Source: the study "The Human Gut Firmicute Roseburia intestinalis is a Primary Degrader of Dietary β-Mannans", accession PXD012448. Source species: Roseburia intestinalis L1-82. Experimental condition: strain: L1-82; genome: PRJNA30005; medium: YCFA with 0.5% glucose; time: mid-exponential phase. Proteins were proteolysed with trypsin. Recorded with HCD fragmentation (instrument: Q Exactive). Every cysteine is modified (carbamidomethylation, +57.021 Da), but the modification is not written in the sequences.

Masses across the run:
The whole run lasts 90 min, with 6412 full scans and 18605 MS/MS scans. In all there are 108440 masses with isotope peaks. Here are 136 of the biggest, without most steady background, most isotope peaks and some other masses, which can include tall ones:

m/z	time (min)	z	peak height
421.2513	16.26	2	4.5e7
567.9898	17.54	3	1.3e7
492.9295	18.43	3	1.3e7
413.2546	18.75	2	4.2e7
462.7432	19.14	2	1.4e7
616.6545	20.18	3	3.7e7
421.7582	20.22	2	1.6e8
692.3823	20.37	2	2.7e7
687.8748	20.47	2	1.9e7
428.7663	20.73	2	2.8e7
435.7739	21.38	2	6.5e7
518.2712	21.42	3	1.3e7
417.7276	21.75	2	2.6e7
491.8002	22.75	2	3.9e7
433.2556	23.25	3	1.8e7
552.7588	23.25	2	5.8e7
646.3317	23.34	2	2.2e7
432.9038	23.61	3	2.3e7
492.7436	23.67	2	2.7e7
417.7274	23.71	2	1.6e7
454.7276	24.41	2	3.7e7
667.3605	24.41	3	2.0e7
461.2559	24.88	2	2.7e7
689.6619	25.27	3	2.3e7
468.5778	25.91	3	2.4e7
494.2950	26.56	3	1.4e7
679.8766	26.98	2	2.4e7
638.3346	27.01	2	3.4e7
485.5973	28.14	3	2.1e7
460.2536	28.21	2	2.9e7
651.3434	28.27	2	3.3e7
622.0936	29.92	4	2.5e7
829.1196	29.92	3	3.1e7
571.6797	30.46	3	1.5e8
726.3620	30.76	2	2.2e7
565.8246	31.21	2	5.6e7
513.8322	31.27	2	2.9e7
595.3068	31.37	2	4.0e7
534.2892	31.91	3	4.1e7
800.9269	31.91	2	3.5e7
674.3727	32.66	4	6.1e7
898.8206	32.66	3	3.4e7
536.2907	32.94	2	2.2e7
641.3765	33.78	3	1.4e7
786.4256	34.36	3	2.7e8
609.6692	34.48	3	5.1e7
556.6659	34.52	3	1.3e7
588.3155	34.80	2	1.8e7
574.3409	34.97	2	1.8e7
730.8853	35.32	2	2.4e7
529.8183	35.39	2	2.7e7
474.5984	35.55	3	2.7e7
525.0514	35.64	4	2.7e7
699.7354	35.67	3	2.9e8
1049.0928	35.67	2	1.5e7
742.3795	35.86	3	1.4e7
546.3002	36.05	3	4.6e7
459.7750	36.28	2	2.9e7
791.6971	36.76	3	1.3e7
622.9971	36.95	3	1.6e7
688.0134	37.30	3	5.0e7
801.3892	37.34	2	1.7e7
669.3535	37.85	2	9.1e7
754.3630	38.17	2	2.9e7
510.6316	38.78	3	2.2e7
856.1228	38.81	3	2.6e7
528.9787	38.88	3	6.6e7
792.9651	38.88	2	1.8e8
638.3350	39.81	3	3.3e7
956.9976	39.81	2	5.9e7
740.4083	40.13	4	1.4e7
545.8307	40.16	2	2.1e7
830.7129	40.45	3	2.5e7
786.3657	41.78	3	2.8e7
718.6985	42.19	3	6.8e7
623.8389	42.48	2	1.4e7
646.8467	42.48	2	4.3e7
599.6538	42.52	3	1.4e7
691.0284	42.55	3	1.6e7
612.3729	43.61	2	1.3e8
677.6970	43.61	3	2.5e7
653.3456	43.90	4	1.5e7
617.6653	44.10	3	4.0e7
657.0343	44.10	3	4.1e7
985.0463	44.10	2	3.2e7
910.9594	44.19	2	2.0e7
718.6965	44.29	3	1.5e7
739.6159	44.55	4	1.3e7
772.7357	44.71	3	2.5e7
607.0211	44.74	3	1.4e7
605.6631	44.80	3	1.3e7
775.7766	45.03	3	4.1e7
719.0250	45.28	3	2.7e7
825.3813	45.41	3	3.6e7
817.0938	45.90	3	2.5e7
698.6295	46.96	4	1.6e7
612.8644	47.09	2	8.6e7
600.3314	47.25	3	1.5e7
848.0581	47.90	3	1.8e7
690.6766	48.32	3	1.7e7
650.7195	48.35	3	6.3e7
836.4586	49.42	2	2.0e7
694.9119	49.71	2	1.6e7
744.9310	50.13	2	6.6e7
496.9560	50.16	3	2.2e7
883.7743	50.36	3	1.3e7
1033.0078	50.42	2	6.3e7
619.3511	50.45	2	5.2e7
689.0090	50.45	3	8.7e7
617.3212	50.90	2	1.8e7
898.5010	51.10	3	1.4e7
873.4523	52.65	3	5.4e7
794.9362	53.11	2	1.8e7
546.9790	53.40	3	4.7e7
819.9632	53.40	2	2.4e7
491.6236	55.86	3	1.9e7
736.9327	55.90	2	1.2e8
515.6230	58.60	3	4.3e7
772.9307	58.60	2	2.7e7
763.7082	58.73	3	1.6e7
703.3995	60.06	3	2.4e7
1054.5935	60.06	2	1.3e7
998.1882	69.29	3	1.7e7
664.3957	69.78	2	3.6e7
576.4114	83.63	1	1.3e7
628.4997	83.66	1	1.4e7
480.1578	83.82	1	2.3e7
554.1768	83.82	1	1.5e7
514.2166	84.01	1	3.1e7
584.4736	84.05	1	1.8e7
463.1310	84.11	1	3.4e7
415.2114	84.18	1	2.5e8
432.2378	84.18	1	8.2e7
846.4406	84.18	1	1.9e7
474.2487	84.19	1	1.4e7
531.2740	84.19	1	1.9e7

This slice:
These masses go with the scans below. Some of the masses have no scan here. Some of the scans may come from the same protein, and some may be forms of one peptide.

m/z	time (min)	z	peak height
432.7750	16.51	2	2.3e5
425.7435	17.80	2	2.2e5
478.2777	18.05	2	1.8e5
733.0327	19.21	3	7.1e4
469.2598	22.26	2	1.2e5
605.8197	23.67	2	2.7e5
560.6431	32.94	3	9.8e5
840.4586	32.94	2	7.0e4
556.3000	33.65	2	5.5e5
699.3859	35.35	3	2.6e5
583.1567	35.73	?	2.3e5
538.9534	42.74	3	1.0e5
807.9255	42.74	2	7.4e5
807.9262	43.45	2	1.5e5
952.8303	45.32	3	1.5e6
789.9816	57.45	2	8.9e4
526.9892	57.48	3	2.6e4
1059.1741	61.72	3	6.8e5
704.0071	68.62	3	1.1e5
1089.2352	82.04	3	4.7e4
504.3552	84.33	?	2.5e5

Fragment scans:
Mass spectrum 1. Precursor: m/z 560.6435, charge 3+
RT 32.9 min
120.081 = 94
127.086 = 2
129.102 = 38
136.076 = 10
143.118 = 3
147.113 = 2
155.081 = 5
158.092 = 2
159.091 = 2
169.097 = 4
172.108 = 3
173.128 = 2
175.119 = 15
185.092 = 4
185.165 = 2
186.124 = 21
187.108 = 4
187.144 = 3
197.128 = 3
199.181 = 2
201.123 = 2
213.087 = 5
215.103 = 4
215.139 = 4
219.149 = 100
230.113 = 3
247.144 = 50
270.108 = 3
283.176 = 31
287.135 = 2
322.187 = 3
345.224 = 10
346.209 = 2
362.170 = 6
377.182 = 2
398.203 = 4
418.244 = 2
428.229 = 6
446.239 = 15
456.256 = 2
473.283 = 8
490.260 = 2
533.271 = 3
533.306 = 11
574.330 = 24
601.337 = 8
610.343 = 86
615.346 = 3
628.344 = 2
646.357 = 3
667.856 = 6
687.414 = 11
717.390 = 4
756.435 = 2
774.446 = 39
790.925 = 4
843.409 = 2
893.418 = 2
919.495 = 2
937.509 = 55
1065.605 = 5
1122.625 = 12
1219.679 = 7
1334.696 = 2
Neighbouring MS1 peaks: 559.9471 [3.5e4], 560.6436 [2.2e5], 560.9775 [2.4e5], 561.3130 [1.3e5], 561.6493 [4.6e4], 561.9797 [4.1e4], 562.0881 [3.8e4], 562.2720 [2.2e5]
Peak labels:
120.08,imm F
127.09,int PG-CO
136.08,imm Y
155.08,int PG
158.09,y1-NH3
173.13,int SL-CO
175.12,y1
185.09,int DP-CO
186.12,int GK
187.11,int VD-CO
187.14,int LT-CO
197.13,int LT-H2O
201.12,int SL
213.09,int DP
215.10,int VD
215.14,int LT
219.15,a2
230.11,int TQ
247.14,b2
270.11,int DPG
283.18,int PGK
287.14,int TQG
345.22,y3
346.21,b3
362.17,int FVD
398.20,int DPGK
446.24,int PGKY
456.26,y4-NH3
473.28,y4
533.27,int PGKYS
533.31,y9++
574.33,y5
601.34,y11-H2O++
610.34,y11++
646.36,int PGKYSL
667.86,y12++
687.41,y6
717.39,y13++
756.44,y7-H2O
774.45,y7
790.93,y14++
919.50,y8-H2O
937.51,y8
1065.61,y9
1122.63,y10
1219.68,y11
1334.70,y12
Assignment: VFVDPGKYSLTQGLR
How sure: 99%
Protein: Plasmin and fibronectin-binding protein A (pfbA, A0AAQ2Z5E0)

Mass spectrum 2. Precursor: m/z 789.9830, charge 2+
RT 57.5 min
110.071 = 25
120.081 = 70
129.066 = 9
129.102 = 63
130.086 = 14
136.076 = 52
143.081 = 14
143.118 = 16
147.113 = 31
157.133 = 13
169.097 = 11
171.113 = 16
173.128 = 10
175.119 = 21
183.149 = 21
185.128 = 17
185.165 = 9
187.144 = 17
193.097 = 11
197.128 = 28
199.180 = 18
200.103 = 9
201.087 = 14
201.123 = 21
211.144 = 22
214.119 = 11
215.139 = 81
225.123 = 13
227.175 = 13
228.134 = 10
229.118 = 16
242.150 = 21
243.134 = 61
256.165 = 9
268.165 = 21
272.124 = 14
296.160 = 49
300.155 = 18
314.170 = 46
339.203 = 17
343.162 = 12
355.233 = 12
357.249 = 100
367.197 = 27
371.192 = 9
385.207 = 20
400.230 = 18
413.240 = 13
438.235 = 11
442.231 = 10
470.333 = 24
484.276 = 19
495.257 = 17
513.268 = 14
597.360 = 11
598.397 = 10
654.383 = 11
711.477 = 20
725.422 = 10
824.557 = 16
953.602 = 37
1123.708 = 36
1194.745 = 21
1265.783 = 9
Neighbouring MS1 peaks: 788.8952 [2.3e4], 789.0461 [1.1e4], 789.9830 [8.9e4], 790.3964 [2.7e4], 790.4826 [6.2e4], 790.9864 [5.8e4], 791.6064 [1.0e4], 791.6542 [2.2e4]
Peak labels:
129.07,int AG
129.10,y1-H2O
130.09,y1-NH3
143.08,int AA
143.12,int GI-CO
147.11,y1
157.13,int LA-CO
171.11,int GI
183.15,int IP-CO
185.13,int LA
199.18,int IL-CO
200.10,int AAG
211.14,int IP
214.12,int AAA
215.14,a2
225.12,b2-H2O
227.18,int IL
242.15,int LQ
243.13,b2
256.17,int LAA
296.16,b3-H2O
300.16,int GIE
314.17,b3
339.20,int QIP
355.23,int ILQ
357.25,y3
367.20,b4-H2O
371.19,int AGIE
385.21,b4
413.24,int GIEI
438.24,b5-H2O
470.33,y4
484.28,int EILQ
495.26,b6-H2O
513.27,b6
598.40,y5
711.48,y6
824.56,y7
953.60,y8
1123.71,y10
1194.75,y11
1265.78,y12
Assignment: ELAAAGIEILQIPLK
How sure: 99%
Protein: Amidohydrolase (ROSINTL182_08339, C7GEI7)

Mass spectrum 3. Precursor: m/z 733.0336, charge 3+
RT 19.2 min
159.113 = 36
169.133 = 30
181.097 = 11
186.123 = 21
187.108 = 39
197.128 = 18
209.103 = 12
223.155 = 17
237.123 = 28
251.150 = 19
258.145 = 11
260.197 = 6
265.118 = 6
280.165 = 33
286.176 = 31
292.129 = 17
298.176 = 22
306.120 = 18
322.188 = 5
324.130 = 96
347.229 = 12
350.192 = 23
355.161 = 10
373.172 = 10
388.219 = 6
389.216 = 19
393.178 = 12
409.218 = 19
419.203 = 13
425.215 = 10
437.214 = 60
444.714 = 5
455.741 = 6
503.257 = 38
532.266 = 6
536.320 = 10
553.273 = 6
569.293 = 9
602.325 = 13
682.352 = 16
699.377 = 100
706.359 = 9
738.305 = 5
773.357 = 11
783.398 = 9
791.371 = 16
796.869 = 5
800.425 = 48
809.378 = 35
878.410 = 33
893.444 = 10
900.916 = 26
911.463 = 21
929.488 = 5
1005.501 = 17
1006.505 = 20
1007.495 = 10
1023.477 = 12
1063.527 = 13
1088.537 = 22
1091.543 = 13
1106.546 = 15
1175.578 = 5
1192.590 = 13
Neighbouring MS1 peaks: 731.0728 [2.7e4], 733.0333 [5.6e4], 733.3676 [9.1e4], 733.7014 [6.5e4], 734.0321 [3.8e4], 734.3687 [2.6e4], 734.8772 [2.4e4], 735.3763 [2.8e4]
Peak labels:
169.13,int PV-CO
197.13,int PV
223.16,int HI-CO
237.12,int TY-CO
251.15,int HI
258.15,y2-NH3
265.12,int TY
280.17,int IPS-H2O
292.13,int YQ
298.18,int IPS
306.12,b3-H2O
324.13,b3
350.19,y6++
373.17,int PSST
389.22,y3
393.18,int TYQ
409.22,a4
419.20,b4-H2O
425.22,int PVNN
437.21,b4
444.71,b9-H2O++
455.74,y8-H2O++
503.26,y4
553.27,int PVNNQ
569.29,int PSSTPV
602.33,y5
682.35,y6-NH3
699.38,y6
783.40,y7-NH3
791.37,b8-H2O
800.43,y7
809.38,b8
911.46,y8-NH3
1005.50,b10
1006.51,b10 iso1
1088.54,b11-H2O
1091.54,y9
1106.55,b11
1175.58,y10-NH3
1192.59,y10
Assignment: EGHIPSSTPVTYQTPVNNQK
How sure: 99%
Protein: Plasmin and fibronectin-binding protein A (pfbA, A0AAQ2Z5E0)

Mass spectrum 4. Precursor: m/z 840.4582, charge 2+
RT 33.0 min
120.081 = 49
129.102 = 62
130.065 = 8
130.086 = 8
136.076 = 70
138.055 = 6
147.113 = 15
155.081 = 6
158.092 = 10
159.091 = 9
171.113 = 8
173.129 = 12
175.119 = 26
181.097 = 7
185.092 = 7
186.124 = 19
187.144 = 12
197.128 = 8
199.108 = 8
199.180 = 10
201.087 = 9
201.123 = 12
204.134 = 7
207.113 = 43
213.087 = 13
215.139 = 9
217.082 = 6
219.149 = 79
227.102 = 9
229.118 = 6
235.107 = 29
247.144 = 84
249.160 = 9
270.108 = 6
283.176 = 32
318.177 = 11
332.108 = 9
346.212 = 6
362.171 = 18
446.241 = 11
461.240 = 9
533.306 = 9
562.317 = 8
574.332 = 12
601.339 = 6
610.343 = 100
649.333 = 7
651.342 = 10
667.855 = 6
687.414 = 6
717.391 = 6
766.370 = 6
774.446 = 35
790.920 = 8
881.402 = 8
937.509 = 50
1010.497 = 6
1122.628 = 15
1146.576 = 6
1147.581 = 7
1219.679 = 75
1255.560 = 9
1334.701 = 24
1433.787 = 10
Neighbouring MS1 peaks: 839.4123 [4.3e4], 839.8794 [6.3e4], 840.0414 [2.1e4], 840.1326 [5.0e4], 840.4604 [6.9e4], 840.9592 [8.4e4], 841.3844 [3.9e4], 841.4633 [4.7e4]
Same neutral mass as scan 1, in a different charge state and at about the same time. The peaks in common include scan 1's y9++, y10, y11, y11++, y12, y12++, y13++ and y14++.
Peak labels:
120.08,imm F
136.08,imm Y
155.08,int PG
158.09,y1-NH3
171.11,int GL
173.13,int SL-CO
175.12,y1
185.09,int DP-CO
186.12,int GK
187.14,int LT-CO
197.13,int LT-H2O
201.12,int SL
213.09,int DP
215.14,int LT
219.15,a2
247.14,b2
270.11,int DPG
283.18,int PGK
346.21,b3
362.17,int FVD
446.24,int PGKY
461.24,b4
533.31,y9++
574.33,y5
601.34,y11-H2O++
610.34,y11++
667.86,y12++
687.41,y6
717.39,y13++
774.45,y7
790.92,y14++
937.51,y8
1122.63,y10
1219.68,y11
1334.70,y12
Assignment: VFVDPGKYSLTQGLR
How sure: 99%
Protein: Plasmin and fibronectin-binding protein A (pfbA, A0AAQ2Z5E0)

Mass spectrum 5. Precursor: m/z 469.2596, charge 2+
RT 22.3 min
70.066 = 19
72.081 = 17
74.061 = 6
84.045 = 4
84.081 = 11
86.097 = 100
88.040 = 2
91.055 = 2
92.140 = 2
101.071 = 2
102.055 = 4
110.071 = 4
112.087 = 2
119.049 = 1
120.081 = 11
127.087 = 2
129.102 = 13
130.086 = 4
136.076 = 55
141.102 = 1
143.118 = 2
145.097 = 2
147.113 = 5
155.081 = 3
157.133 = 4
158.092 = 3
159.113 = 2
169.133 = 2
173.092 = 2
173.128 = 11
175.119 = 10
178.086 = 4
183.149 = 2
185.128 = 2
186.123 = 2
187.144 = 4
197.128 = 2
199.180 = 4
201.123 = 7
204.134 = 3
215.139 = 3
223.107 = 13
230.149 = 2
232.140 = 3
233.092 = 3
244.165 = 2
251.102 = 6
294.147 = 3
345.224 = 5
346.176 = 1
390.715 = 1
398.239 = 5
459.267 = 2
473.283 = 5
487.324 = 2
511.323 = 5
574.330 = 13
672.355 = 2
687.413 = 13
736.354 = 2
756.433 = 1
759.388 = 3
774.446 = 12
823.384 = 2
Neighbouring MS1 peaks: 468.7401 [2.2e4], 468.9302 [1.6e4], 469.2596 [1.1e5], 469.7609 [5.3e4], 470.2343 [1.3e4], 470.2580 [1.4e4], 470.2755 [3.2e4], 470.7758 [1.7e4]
Against scan 4, this peptide measures about 742.40 Da lighter. Shared peaks include scan 4's y1, y5, y6 and y7.
Peak labels:
74.06,imm T
84.05,imm Q-NH3
86.10,imm L/I
101.07,imm Q
112.09,imm R-NH3
136.08,imm Y
158.09,y1-NH3
173.13,int SL-CO
175.12,y1
187.14,int LT-CO
197.13,int LT-H2O
201.12,int SL
215.14,int LT
223.11,a2
233.09,b2-H2O
251.10,b2
345.22,y3
346.18,b3-H2O
473.28,y4
574.33,y5
687.41,y6
756.43,y7-H2O
774.45,y7
Assignment: YSLTQGLR
How sure: 99%
Protein: Plasmin and fibronectin-binding protein A (pfbA, A0AAQ2Z5E0)

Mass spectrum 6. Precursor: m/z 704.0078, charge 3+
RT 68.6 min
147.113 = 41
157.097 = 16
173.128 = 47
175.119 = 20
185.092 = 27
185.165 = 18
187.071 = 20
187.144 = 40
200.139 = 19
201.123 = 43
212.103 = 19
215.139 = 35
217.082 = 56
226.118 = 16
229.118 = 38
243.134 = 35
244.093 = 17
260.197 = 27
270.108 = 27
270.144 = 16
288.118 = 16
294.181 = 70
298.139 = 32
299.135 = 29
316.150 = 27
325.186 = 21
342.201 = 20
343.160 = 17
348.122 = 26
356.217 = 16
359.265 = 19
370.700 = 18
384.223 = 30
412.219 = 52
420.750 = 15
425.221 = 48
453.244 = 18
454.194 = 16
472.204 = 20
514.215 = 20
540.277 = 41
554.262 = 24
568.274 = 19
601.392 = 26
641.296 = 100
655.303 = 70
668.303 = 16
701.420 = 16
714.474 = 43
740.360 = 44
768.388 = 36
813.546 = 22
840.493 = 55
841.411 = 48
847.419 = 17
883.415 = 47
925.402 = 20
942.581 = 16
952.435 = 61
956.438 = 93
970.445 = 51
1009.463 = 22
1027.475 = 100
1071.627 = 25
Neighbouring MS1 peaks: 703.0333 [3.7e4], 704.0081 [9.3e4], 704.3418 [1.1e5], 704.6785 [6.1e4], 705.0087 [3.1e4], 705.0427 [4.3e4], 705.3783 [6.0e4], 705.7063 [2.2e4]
Peak labels:
147.11,y1
157.10,a2
173.13,int SI-CO
185.09,b2
187.07,int AD
201.12,int SI
212.10,int PN
217.08,int DT
229.12,int DI
244.09,int QD
270.11,int ADT-H2O
288.12,int ADT
294.18,y2
298.14,int IDS-H2O
299.14,b3
316.15,int IDS
325.19,int PNI
348.12,int SEM
384.22,a4
412.22,b4
425.22,y3
453.24,int PNIQ
472.20,int QDID
540.28,b5
554.26,y4
568.27,int PNIQD
641.30,y5
655.30,b6
740.36,y6
768.39,b7
841.41,y7
883.42,b8
952.44,b9-H2O
956.44,y8
970.45,b9
1009.46,y9-H2O
1027.48,y9
Assignment: SPNIQDIDSIADTVSEMFK
How sure: 98%
Protein: Plasmin and fibronectin-binding protein A (pfbA, A0AAQ2Z5E0)

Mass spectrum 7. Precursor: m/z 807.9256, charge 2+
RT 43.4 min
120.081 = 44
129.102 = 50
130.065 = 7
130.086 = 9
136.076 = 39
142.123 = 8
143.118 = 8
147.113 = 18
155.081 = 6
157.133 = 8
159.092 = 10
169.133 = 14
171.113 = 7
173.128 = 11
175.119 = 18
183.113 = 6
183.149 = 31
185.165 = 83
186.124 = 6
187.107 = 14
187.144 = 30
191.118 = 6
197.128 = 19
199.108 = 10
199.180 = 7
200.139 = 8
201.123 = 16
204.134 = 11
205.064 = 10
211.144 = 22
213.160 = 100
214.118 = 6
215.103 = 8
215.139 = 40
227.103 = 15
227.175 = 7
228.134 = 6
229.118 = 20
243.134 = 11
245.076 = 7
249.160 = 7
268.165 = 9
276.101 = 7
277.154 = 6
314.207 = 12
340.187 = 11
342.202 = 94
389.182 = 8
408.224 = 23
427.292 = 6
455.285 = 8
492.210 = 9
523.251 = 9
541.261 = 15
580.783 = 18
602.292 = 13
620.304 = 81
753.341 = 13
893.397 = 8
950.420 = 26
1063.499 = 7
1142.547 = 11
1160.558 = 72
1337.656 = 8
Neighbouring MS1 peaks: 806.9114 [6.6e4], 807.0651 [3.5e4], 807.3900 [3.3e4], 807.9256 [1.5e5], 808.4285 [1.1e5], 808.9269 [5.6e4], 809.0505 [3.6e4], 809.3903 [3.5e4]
Peak labels:
120.08,imm F
129.10,y1-H2O
130.09,y1-NH3
143.12,int LG-CO
147.11,y1
171.11,int LG
183.15,int LP-CO
185.17,a2
186.12,y2-H2O
187.11,y2-NH3
199.11,int EP-CO
201.12,int VE-CO
204.13,y2
211.14,int LP
213.16,b2
215.14,int EL-CO
227.10,int EP
229.12,int VE
243.13,int EL
268.17,int PLG
314.21,a3
340.19,int ELP
342.20,b3
408.22,y4
427.29,a4
455.29,b4
523.25,y5
541.26,int PLGSGE
580.78,y12++
602.29,y6-H2O
620.30,y6
893.40,y9
950.42,y10
1063.50,y11
1142.55,y12-H2O
1160.56,y12
Assignment: LVELPLGSGEPDGFGK
How sure: 99%
Protein: FAD binding domain in molybdopterin dehydrogenase (RIL182_01963, C7GE76)

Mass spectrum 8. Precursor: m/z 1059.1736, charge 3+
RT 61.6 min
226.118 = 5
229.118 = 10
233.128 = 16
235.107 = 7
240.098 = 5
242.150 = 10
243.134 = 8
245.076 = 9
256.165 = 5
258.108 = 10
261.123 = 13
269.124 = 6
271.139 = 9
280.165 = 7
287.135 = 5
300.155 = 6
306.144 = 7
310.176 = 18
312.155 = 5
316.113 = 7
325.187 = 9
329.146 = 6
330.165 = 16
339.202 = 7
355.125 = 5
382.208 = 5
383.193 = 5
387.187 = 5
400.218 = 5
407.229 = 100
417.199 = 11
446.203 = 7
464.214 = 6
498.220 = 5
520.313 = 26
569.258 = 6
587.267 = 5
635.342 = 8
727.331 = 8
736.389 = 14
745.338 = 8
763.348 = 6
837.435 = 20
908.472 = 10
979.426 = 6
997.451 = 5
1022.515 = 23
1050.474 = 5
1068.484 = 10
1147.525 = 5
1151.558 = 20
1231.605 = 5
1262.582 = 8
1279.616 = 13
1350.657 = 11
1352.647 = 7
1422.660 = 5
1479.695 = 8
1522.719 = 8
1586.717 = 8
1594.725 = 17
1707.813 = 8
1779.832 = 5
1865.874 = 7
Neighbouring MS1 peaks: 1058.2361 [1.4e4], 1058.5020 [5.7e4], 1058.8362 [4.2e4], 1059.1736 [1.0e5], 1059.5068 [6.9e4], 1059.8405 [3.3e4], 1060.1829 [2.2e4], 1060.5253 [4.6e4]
Peak labels:
229.12,int LD
233.13,int PY-CO
235.11,int AY
240.10,int QE-H2O
242.15,int IQ
243.13,int EI
245.08,int DE
256.17,int AAI
258.11,int QE
261.12,int PY
269.12,int QSA-H2O
287.14,int QSA
300.16,int ALD
306.14,int AYA
310.18,y2
312.16,b3-H2O
316.11,int DEA
329.15,int EAQ
330.17,b3
387.19,int SALD
400.22,int AIQS
407.23,y3
417.20,b4
520.31,y4
587.27,b6-H2O
635.34,y5
736.39,y6
745.34,b8-H2O
763.35,b8
837.44,y7
908.47,y8
997.45,b10
1022.52,y9
1050.47,b11-H2O
1068.48,b11
1151.56,y10
1262.58,y11-NH3
1279.62,y11
1350.66,y12
1479.70,y13
1594.73,y14
1707.81,y15
1865.87,y17
Assignment: SEISSTSAYAAIQSALDEAQENATTDLPYK as its M+1 isotope
How sure: 98%
Protein: Plasmin and fibronectin-binding protein A (pfbA, A0AAQ2Z5E0)

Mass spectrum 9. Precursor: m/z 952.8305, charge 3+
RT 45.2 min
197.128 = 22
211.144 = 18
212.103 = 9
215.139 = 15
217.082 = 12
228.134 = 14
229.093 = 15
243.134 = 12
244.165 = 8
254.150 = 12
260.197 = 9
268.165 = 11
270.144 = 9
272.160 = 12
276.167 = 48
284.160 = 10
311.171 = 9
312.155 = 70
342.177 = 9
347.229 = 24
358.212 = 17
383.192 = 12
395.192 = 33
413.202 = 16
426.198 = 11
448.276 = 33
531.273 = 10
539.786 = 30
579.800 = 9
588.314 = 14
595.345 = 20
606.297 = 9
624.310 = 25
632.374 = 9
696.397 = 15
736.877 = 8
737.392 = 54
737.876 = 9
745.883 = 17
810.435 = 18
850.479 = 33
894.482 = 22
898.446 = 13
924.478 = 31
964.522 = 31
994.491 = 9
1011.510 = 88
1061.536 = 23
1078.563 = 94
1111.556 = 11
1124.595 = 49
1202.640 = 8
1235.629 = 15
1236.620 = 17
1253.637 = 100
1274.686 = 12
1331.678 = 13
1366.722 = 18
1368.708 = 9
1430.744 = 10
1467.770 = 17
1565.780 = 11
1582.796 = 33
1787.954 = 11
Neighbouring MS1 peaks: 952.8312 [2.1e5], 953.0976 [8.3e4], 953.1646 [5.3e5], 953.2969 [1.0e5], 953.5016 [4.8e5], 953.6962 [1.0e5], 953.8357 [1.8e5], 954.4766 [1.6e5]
Peak labels:
197.13,int PV
212.10,int NP
215.14,int TI
217.08,int DT
228.13,b3
229.09,int NN
243.13,int IE
260.20,y2
311.17,int NPV
312.16,int PVD
342.18,int LNN
347.23,y3
413.20,int PVDT
426.20,int NPVD
448.28,y4
531.27,b11-NH3++
539.79,b11++
579.80,b12-NH3++
588.31,b12++
595.35,y5
606.30,b7-H2O
624.31,b7
696.40,y6
736.88,b15-H2O++
737.39,b8
745.88,b15++
810.44,y7
850.48,b9
924.48,y8
964.52,b10
994.49,y9-NH3
1011.51,y9
1061.54,b11-NH3
1078.56,b11
1124.60,y10
1235.63,y11-H2O
1236.62,y11-NH3
1253.64,y11
1274.69,b13
1366.72,y12
1467.77,y13
1565.78,y14-NH3
1582.80,y14
Assignment: GIGSHTAILNNPVDTIEISNNTFTSLK
How sure: 99%
Protein: Plasmin and fibronectin-binding protein A (pfbA, A0AAQ2Z5E0)

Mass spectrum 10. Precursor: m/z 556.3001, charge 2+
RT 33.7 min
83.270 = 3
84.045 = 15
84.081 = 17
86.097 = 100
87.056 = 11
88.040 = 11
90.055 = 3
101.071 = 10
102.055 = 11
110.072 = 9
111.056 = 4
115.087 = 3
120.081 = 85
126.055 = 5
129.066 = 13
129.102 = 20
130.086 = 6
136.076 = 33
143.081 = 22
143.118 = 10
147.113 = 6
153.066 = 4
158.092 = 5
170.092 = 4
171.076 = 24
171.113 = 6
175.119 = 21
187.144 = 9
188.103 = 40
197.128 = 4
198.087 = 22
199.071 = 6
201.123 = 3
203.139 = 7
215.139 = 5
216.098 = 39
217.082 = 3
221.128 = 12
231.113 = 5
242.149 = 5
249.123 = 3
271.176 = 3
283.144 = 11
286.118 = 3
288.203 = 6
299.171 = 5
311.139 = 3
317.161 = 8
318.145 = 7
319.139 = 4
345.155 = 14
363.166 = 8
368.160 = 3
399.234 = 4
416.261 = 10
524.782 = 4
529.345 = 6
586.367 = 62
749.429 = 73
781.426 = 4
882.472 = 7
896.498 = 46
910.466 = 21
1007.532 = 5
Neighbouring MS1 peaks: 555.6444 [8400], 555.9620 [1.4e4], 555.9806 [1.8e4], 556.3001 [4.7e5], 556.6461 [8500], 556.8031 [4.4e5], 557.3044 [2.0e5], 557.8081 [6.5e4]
Peak labels:
84.05,imm Q-NH3
86.10,imm L/I
87.06,a1
101.07,imm Q
120.08,imm F
136.08,imm Y
143.12,int GI-CO
158.09,y1-NH3
171.11,int GI
175.12,y1
188.10,a2
198.09,b2-H2O
199.07,b2-NH3
216.10,b2
221.13,int TF-CO
231.11,int TF-H2O
242.15,int IQ
249.12,int TF
271.18,y2-NH3
283.14,int FY-CO
288.20,y2
299.17,int GIQ
311.14,int FY
345.16,b3-H2O
363.17,b3
368.16,int FYG
399.23,y3-NH3
416.26,y3
529.35,y4
586.37,y5
749.43,y6
896.50,y7
Assignment: NTFYGIQLR
How sure: 99%
Protein: Plasmin and fibronectin-binding protein A (pfbA, A0AAQ2Z5E0)

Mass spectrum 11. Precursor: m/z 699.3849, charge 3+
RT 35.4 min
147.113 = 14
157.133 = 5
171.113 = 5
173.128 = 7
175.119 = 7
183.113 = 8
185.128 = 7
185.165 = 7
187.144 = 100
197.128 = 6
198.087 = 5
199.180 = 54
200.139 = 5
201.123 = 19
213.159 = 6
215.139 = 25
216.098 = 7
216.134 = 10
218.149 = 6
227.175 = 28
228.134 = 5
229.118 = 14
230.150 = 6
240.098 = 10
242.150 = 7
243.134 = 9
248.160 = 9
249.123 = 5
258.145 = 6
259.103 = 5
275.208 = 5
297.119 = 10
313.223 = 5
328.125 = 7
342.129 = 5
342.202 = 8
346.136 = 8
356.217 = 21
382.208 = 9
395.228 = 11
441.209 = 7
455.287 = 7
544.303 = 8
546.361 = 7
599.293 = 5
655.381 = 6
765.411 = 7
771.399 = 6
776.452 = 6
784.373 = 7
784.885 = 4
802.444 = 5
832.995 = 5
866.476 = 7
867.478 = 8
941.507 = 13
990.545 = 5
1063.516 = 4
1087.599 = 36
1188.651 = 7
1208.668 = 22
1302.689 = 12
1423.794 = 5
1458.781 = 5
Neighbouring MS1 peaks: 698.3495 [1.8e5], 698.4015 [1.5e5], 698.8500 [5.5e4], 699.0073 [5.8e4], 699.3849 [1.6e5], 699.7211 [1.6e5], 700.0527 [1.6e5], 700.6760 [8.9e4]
Peak labels:
147.11,y1
187.14,a2
197.13,b2-H2O
215.14,b2
230.15,y2-H2O
248.16,y2
258.15,int ISG
259.10,int SGN
346.14,int SGNS
395.23,y3
441.21,int PANTG
655.38,y5
941.51,y18++
1208.67,y11
1423.79,y13
Assignment: TISGNSISKPANTGIFIFTK
How sure: 90%
Protein: Plasmin and fibronectin-binding protein A (pfbA, A0AAQ2Z5E0)
Another precursor seems to contribute: LIEVIAGVNTPDETVSAIKK (3+, m/z 699.73): b2 227.18, y2 275.21, b3 356.22, b4 455.29, y5 546.36, y9 990.55, y10 1087.60, y11 1188.65, y12 1302.69, y14 1458.78

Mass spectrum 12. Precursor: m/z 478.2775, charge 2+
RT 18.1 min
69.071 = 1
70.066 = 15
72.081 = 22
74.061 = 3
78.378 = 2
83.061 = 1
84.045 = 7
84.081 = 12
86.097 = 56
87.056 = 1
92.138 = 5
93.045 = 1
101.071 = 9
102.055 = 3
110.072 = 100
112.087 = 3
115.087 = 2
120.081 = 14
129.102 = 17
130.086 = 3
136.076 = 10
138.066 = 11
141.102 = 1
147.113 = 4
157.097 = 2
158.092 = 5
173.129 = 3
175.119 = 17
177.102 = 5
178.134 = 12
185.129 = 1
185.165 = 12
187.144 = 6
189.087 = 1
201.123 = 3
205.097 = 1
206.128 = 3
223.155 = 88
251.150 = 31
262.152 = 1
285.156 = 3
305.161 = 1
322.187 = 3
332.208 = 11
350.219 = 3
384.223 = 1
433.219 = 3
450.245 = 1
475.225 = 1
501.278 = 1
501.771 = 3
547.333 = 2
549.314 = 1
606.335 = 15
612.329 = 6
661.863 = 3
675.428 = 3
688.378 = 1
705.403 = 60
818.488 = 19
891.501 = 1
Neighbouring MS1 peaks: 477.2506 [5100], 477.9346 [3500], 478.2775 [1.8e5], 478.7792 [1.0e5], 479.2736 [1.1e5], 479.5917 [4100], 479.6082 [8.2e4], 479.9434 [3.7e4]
Peak labels:
72.08,imm V
84.05,imm Q-NH3
86.10,imm L/I
101.07,imm Q
110.07,imm H
112.09,imm R-NH3
120.08,imm F
129.10,int VG-CO
157.10,int VG
158.09,y1-NH3
175.12,y1
223.16,a2
251.15,b2
285.16,int GVQ
305.16,y2-NH3
322.19,y2
332.21,b3-H2O
350.22,b3
384.22,int VGVQ
433.22,y3-NH3
450.25,y3
549.31,y4
606.34,y5
688.38,y6-NH3
705.40,y6
818.49,y7
Assignment: HIVGVQFR
How sure: 99%
Protein: FAD binding domain in molybdopterin dehydrogenase (RIL182_01963, C7GE76)

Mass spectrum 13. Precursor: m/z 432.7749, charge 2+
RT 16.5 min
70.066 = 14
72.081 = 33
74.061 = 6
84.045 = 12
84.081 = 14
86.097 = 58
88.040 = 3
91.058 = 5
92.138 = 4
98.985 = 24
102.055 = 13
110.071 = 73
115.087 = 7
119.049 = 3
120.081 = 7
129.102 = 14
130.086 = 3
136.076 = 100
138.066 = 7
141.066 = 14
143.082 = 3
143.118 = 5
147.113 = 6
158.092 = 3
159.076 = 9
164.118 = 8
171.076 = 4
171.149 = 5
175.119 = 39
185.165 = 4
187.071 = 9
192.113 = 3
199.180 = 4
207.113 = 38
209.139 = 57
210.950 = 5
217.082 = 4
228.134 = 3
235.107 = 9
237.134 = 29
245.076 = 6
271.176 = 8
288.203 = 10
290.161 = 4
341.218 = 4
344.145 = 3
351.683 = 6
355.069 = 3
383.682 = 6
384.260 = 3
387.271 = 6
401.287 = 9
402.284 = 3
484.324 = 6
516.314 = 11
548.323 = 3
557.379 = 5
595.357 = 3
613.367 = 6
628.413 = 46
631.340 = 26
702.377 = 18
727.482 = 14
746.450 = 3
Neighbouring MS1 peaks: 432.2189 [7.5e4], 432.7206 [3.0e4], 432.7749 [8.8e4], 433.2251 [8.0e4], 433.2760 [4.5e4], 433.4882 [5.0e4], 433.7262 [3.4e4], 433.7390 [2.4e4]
Peak labels:
72.08,imm V
86.10,imm L/I
110.07,imm H
158.09,y1-NH3
175.12,y1
209.14,a2
228.13,int VAG
237.13,b2
271.18,y2-NH3
288.20,y2
290.16,b3-H2O
341.22,int AGVL
384.26,y3-NH3
401.29,y3
557.38,y5
628.41,y6
727.48,y7
Assignment: HVAGVLIR
How sure: 99%
Protein: FAD binding domain in molybdopterin dehydrogenase (RIL182_01963, C7GE76)

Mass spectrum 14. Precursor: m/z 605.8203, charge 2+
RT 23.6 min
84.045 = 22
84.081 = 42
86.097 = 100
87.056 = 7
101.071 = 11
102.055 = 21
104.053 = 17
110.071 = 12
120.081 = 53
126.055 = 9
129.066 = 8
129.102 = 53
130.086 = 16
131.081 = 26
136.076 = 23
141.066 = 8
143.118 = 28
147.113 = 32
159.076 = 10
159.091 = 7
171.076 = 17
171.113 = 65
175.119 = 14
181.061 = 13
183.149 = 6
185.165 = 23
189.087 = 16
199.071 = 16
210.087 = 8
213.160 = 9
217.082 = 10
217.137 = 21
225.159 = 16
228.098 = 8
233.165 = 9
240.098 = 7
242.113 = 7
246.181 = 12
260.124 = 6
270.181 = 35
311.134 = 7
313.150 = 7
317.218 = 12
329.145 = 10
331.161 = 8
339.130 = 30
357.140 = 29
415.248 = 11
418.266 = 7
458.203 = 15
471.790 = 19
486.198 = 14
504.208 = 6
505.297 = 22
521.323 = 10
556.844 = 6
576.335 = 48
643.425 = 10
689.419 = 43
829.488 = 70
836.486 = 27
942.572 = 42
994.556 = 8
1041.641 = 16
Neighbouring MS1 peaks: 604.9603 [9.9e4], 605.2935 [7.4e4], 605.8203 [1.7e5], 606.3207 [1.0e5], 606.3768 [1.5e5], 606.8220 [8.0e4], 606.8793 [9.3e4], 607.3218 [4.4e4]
Peak labels:
84.05,imm E-H2O
84.08,imm K-NH3
86.10,imm L/I
102.06,a1
120.08,imm F
129.10,y1-H2O
130.09,y1-NH3
147.11,y1
189.09,a2
199.07,b2-H2O
217.08,b2
242.11,int AST-H2O
246.18,y2
260.12,int AST
317.22,y3
331.16,int ASTA
357.14,b4-H2O
418.27,y4
504.21,b5-H2O
505.30,y5
576.34,y6
689.42,y7
836.49,y8
994.56,y10
Assignment: ESGTFLASTAVK
How sure: 99%
Protein: Plasmin and fibronectin-binding protein A (pfbA, A0AAQ2Z5E0)

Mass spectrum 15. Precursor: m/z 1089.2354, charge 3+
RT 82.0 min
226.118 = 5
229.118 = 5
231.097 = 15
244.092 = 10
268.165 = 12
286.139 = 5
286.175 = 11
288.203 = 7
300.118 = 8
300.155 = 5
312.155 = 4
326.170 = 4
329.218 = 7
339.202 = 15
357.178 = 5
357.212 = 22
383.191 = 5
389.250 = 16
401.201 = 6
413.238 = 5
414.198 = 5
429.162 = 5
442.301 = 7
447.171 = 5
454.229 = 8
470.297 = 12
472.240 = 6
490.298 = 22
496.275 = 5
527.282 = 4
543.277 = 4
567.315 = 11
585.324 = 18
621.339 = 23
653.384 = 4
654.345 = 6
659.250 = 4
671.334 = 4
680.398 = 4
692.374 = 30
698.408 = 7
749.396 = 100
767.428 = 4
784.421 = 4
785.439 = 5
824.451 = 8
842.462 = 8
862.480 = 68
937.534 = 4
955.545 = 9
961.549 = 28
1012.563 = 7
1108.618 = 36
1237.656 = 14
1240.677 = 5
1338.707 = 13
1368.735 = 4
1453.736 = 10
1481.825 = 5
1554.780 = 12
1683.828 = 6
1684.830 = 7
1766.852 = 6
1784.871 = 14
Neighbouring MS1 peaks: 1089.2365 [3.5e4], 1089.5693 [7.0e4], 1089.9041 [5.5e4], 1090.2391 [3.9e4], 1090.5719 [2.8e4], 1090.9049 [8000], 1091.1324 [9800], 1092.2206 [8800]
Peak labels:
229.12,int ID
231.10,int TE
244.09,int DQ
268.17,b3-H2O
286.14,int GLD
286.18,b3
288.20,y2
300.16,int AID
329.22,a4
339.20,b4-H2O
357.18,int LDQ
357.21,b4
389.25,y3
401.20,int TAID
413.24,int AIDL
414.20,int GLDQ
442.30,a5
447.17,int TETD
470.30,b5
472.24,int QITE
490.30,y4
567.32,b6-H2O
585.32,b6
621.34,y5
680.40,b7-H2O
692.37,y6
698.41,b7
749.40,y7
767.43,b8-H2O
785.44,b8
824.45,b9-H2O
842.46,b9
862.48,y8
937.53,b10-H2O
955.55,b10
961.55,y9
1012.56,b11
1108.62,y10
1237.66,y11
1240.68,b13
1338.71,y12
1368.74,b14
1453.74,y13
1481.83,b15
1554.78,y14
1683.83,y15
1684.83,y15 iso1
1766.85,y16-H2O
1784.87,y16
Assignment: IATAIDLSGLGLDQITETDTEFVIGAMTTLR
How sure: 99%
Protein: FAD binding domain in molybdopterin dehydrogenase (RIL182_01963, C7GE76)

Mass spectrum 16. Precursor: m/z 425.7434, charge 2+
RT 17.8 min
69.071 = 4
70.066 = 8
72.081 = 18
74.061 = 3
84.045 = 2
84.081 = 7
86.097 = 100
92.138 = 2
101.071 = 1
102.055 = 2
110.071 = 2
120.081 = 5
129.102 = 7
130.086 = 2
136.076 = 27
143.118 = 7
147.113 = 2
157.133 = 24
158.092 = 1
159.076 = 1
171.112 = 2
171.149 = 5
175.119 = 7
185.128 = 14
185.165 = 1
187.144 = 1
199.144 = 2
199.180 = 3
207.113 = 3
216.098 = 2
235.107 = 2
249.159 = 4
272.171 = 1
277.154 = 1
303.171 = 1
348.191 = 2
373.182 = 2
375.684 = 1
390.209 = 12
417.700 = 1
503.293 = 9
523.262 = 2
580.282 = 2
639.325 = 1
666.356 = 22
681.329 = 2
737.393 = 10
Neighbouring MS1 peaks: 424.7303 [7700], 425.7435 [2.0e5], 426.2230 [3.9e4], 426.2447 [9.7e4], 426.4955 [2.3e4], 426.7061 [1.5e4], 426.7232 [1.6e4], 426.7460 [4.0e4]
Peak labels:
84.05,imm Q-NH3
86.10,imm L/I
101.07,imm Q
136.08,imm Y
157.13,a2
158.09,y1-NH3
175.12,y1
185.13,b2
207.11,int AY-CO
216.10,int SQ
235.11,int AY
249.16,int YL-CO
277.15,int YL
348.19,b3
373.18,y3-NH3
390.21,y3
503.29,y4
666.36,y5
737.39,y6
Assignment: IAYLSQR
How sure: 99%
Protein: FAD binding domain in molybdopterin dehydrogenase (RIL182_01963, C7GE76)

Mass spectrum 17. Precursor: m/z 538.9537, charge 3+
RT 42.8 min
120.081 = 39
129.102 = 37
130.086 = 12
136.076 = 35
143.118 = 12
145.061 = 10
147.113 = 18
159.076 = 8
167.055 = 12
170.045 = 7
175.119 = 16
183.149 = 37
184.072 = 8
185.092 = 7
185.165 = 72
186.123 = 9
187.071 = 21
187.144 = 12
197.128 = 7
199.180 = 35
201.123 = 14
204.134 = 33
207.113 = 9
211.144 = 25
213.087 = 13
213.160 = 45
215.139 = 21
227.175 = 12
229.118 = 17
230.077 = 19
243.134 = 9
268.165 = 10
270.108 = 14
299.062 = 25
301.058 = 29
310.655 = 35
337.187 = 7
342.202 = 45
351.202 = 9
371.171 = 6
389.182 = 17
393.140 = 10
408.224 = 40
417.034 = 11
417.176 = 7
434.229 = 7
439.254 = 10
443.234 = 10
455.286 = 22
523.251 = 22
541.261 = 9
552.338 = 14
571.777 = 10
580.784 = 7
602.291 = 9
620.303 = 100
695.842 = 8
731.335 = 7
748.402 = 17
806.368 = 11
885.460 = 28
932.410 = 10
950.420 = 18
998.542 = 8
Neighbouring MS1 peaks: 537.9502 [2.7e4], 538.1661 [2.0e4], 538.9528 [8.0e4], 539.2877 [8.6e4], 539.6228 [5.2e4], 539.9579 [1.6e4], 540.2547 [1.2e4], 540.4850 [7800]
The same neutral mass as scan 7, in a different charge state. The peaks in common include that scan's b4, y1, y2, y4, y5, y6, y10 and y12++.
Peak labels:
120.08,imm F
129.10,y1-H2O
130.09,y1-NH3
145.06,int GS
147.11,y1
159.08,int GE-CO
183.15,int LP-CO
185.09,int PD-CO
185.17,a2
186.12,y2-H2O
187.07,int GE
201.12,int VE-CO
204.13,y2
211.14,int LP
213.09,int PD
213.16,b2
215.14,int EL-CO
229.12,int VE
243.13,int EL
268.17,int PLG
270.11,int PDG
310.66,y6++
342.20,b3
351.20,y3
408.22,y4
417.18,int PDGF
439.25,int VELP
455.29,b4
523.25,y5
541.26,int PLGSGE
552.34,b5
571.78,y12-H2O++
580.78,y12++
602.29,y6-H2O
620.30,y6
731.34,y7-H2O
806.37,y8
932.41,y10-H2O
950.42,y10
Assignment: LVELPLGSGEPDGFGK
How sure: 99%
Protein: FAD binding domain in molybdopterin dehydrogenase (RIL182_01963, C7GE76)

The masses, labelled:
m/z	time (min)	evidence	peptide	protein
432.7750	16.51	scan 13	HVAGVLIR	FAD binding domain in molybdopterin dehydrogenase (C7GE76)
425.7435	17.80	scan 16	IAYLSQR	FAD binding domain in molybdopterin dehydrogenase (C7GE76)
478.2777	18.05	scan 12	HIVGVQFR	FAD binding domain in molybdopterin dehydrogenase (C7GE76)
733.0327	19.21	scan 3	EGHIPSSTPVTYQTPVNNQK	pfbA
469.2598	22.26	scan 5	YSLTQGLR	pfbA
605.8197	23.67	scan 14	ESGTFLASTAVK	pfbA
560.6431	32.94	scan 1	VFVDPGKYSLTQGLR	pfbA
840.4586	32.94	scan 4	VFVDPGKYSLTQGLR	pfbA
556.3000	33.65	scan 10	NTFYGIQLR	pfbA
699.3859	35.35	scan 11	TISGNSISKPANTGIFIFTK	pfbA
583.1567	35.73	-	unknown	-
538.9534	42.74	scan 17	LVELPLGSGEPDGFGK	FAD binding domain in molybdopterin dehydrogenase (C7GE76)
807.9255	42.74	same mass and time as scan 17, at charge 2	LVELPLGSGEPDGFGK	FAD binding domain in molybdopterin dehydrogenase (C7GE76)
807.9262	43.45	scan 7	LVELPLGSGEPDGFGK	FAD binding domain in molybdopterin dehydrogenase (C7GE76)
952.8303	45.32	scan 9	GIGSHTAILNNPVDTIEISNNTFTSLK	pfbA
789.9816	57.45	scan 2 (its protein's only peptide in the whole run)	ELAAAGIEILQIPLK	Amidohydrolase (C7GEI7) (rests on one peptide)
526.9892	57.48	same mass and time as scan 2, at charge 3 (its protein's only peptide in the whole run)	ELAAAGIEILQIPLK	Amidohydrolase (C7GEI7) (rests on one peptide)
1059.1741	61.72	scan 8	SEISSTSAYAAIQSALDEAQENATTDLPYK as its M+1 isotope	pfbA
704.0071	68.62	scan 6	SPNIQDIDSIADTVSEMFK	pfbA
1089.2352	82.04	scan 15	IATAIDLSGLGLDQITETDTEFVIGAMTTLR	FAD binding domain in molybdopterin dehydrogenase (C7GE76)
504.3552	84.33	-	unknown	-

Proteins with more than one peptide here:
- Scans 1, 3, 4, 5, 6, 8, 9, 10, 11 and 14: 9 peptides of Plasmin and fibronectin-binding protein A (pfbA, A0AAQ2Z5E0). These scans cover residues 30-48, 207-251, 402-428, 461-492, 583-591 and 784-803 of its 1021 residues.
- Scans 7, 12, 13, 15, 16 and 17: 5 peptides of FAD binding domain in molybdopterin dehydrogenase (RIL182_01963, C7GE76). These scans cover residues 41-71, 93-100, 164-170, 203-218 and 257-264 of its 272 residues.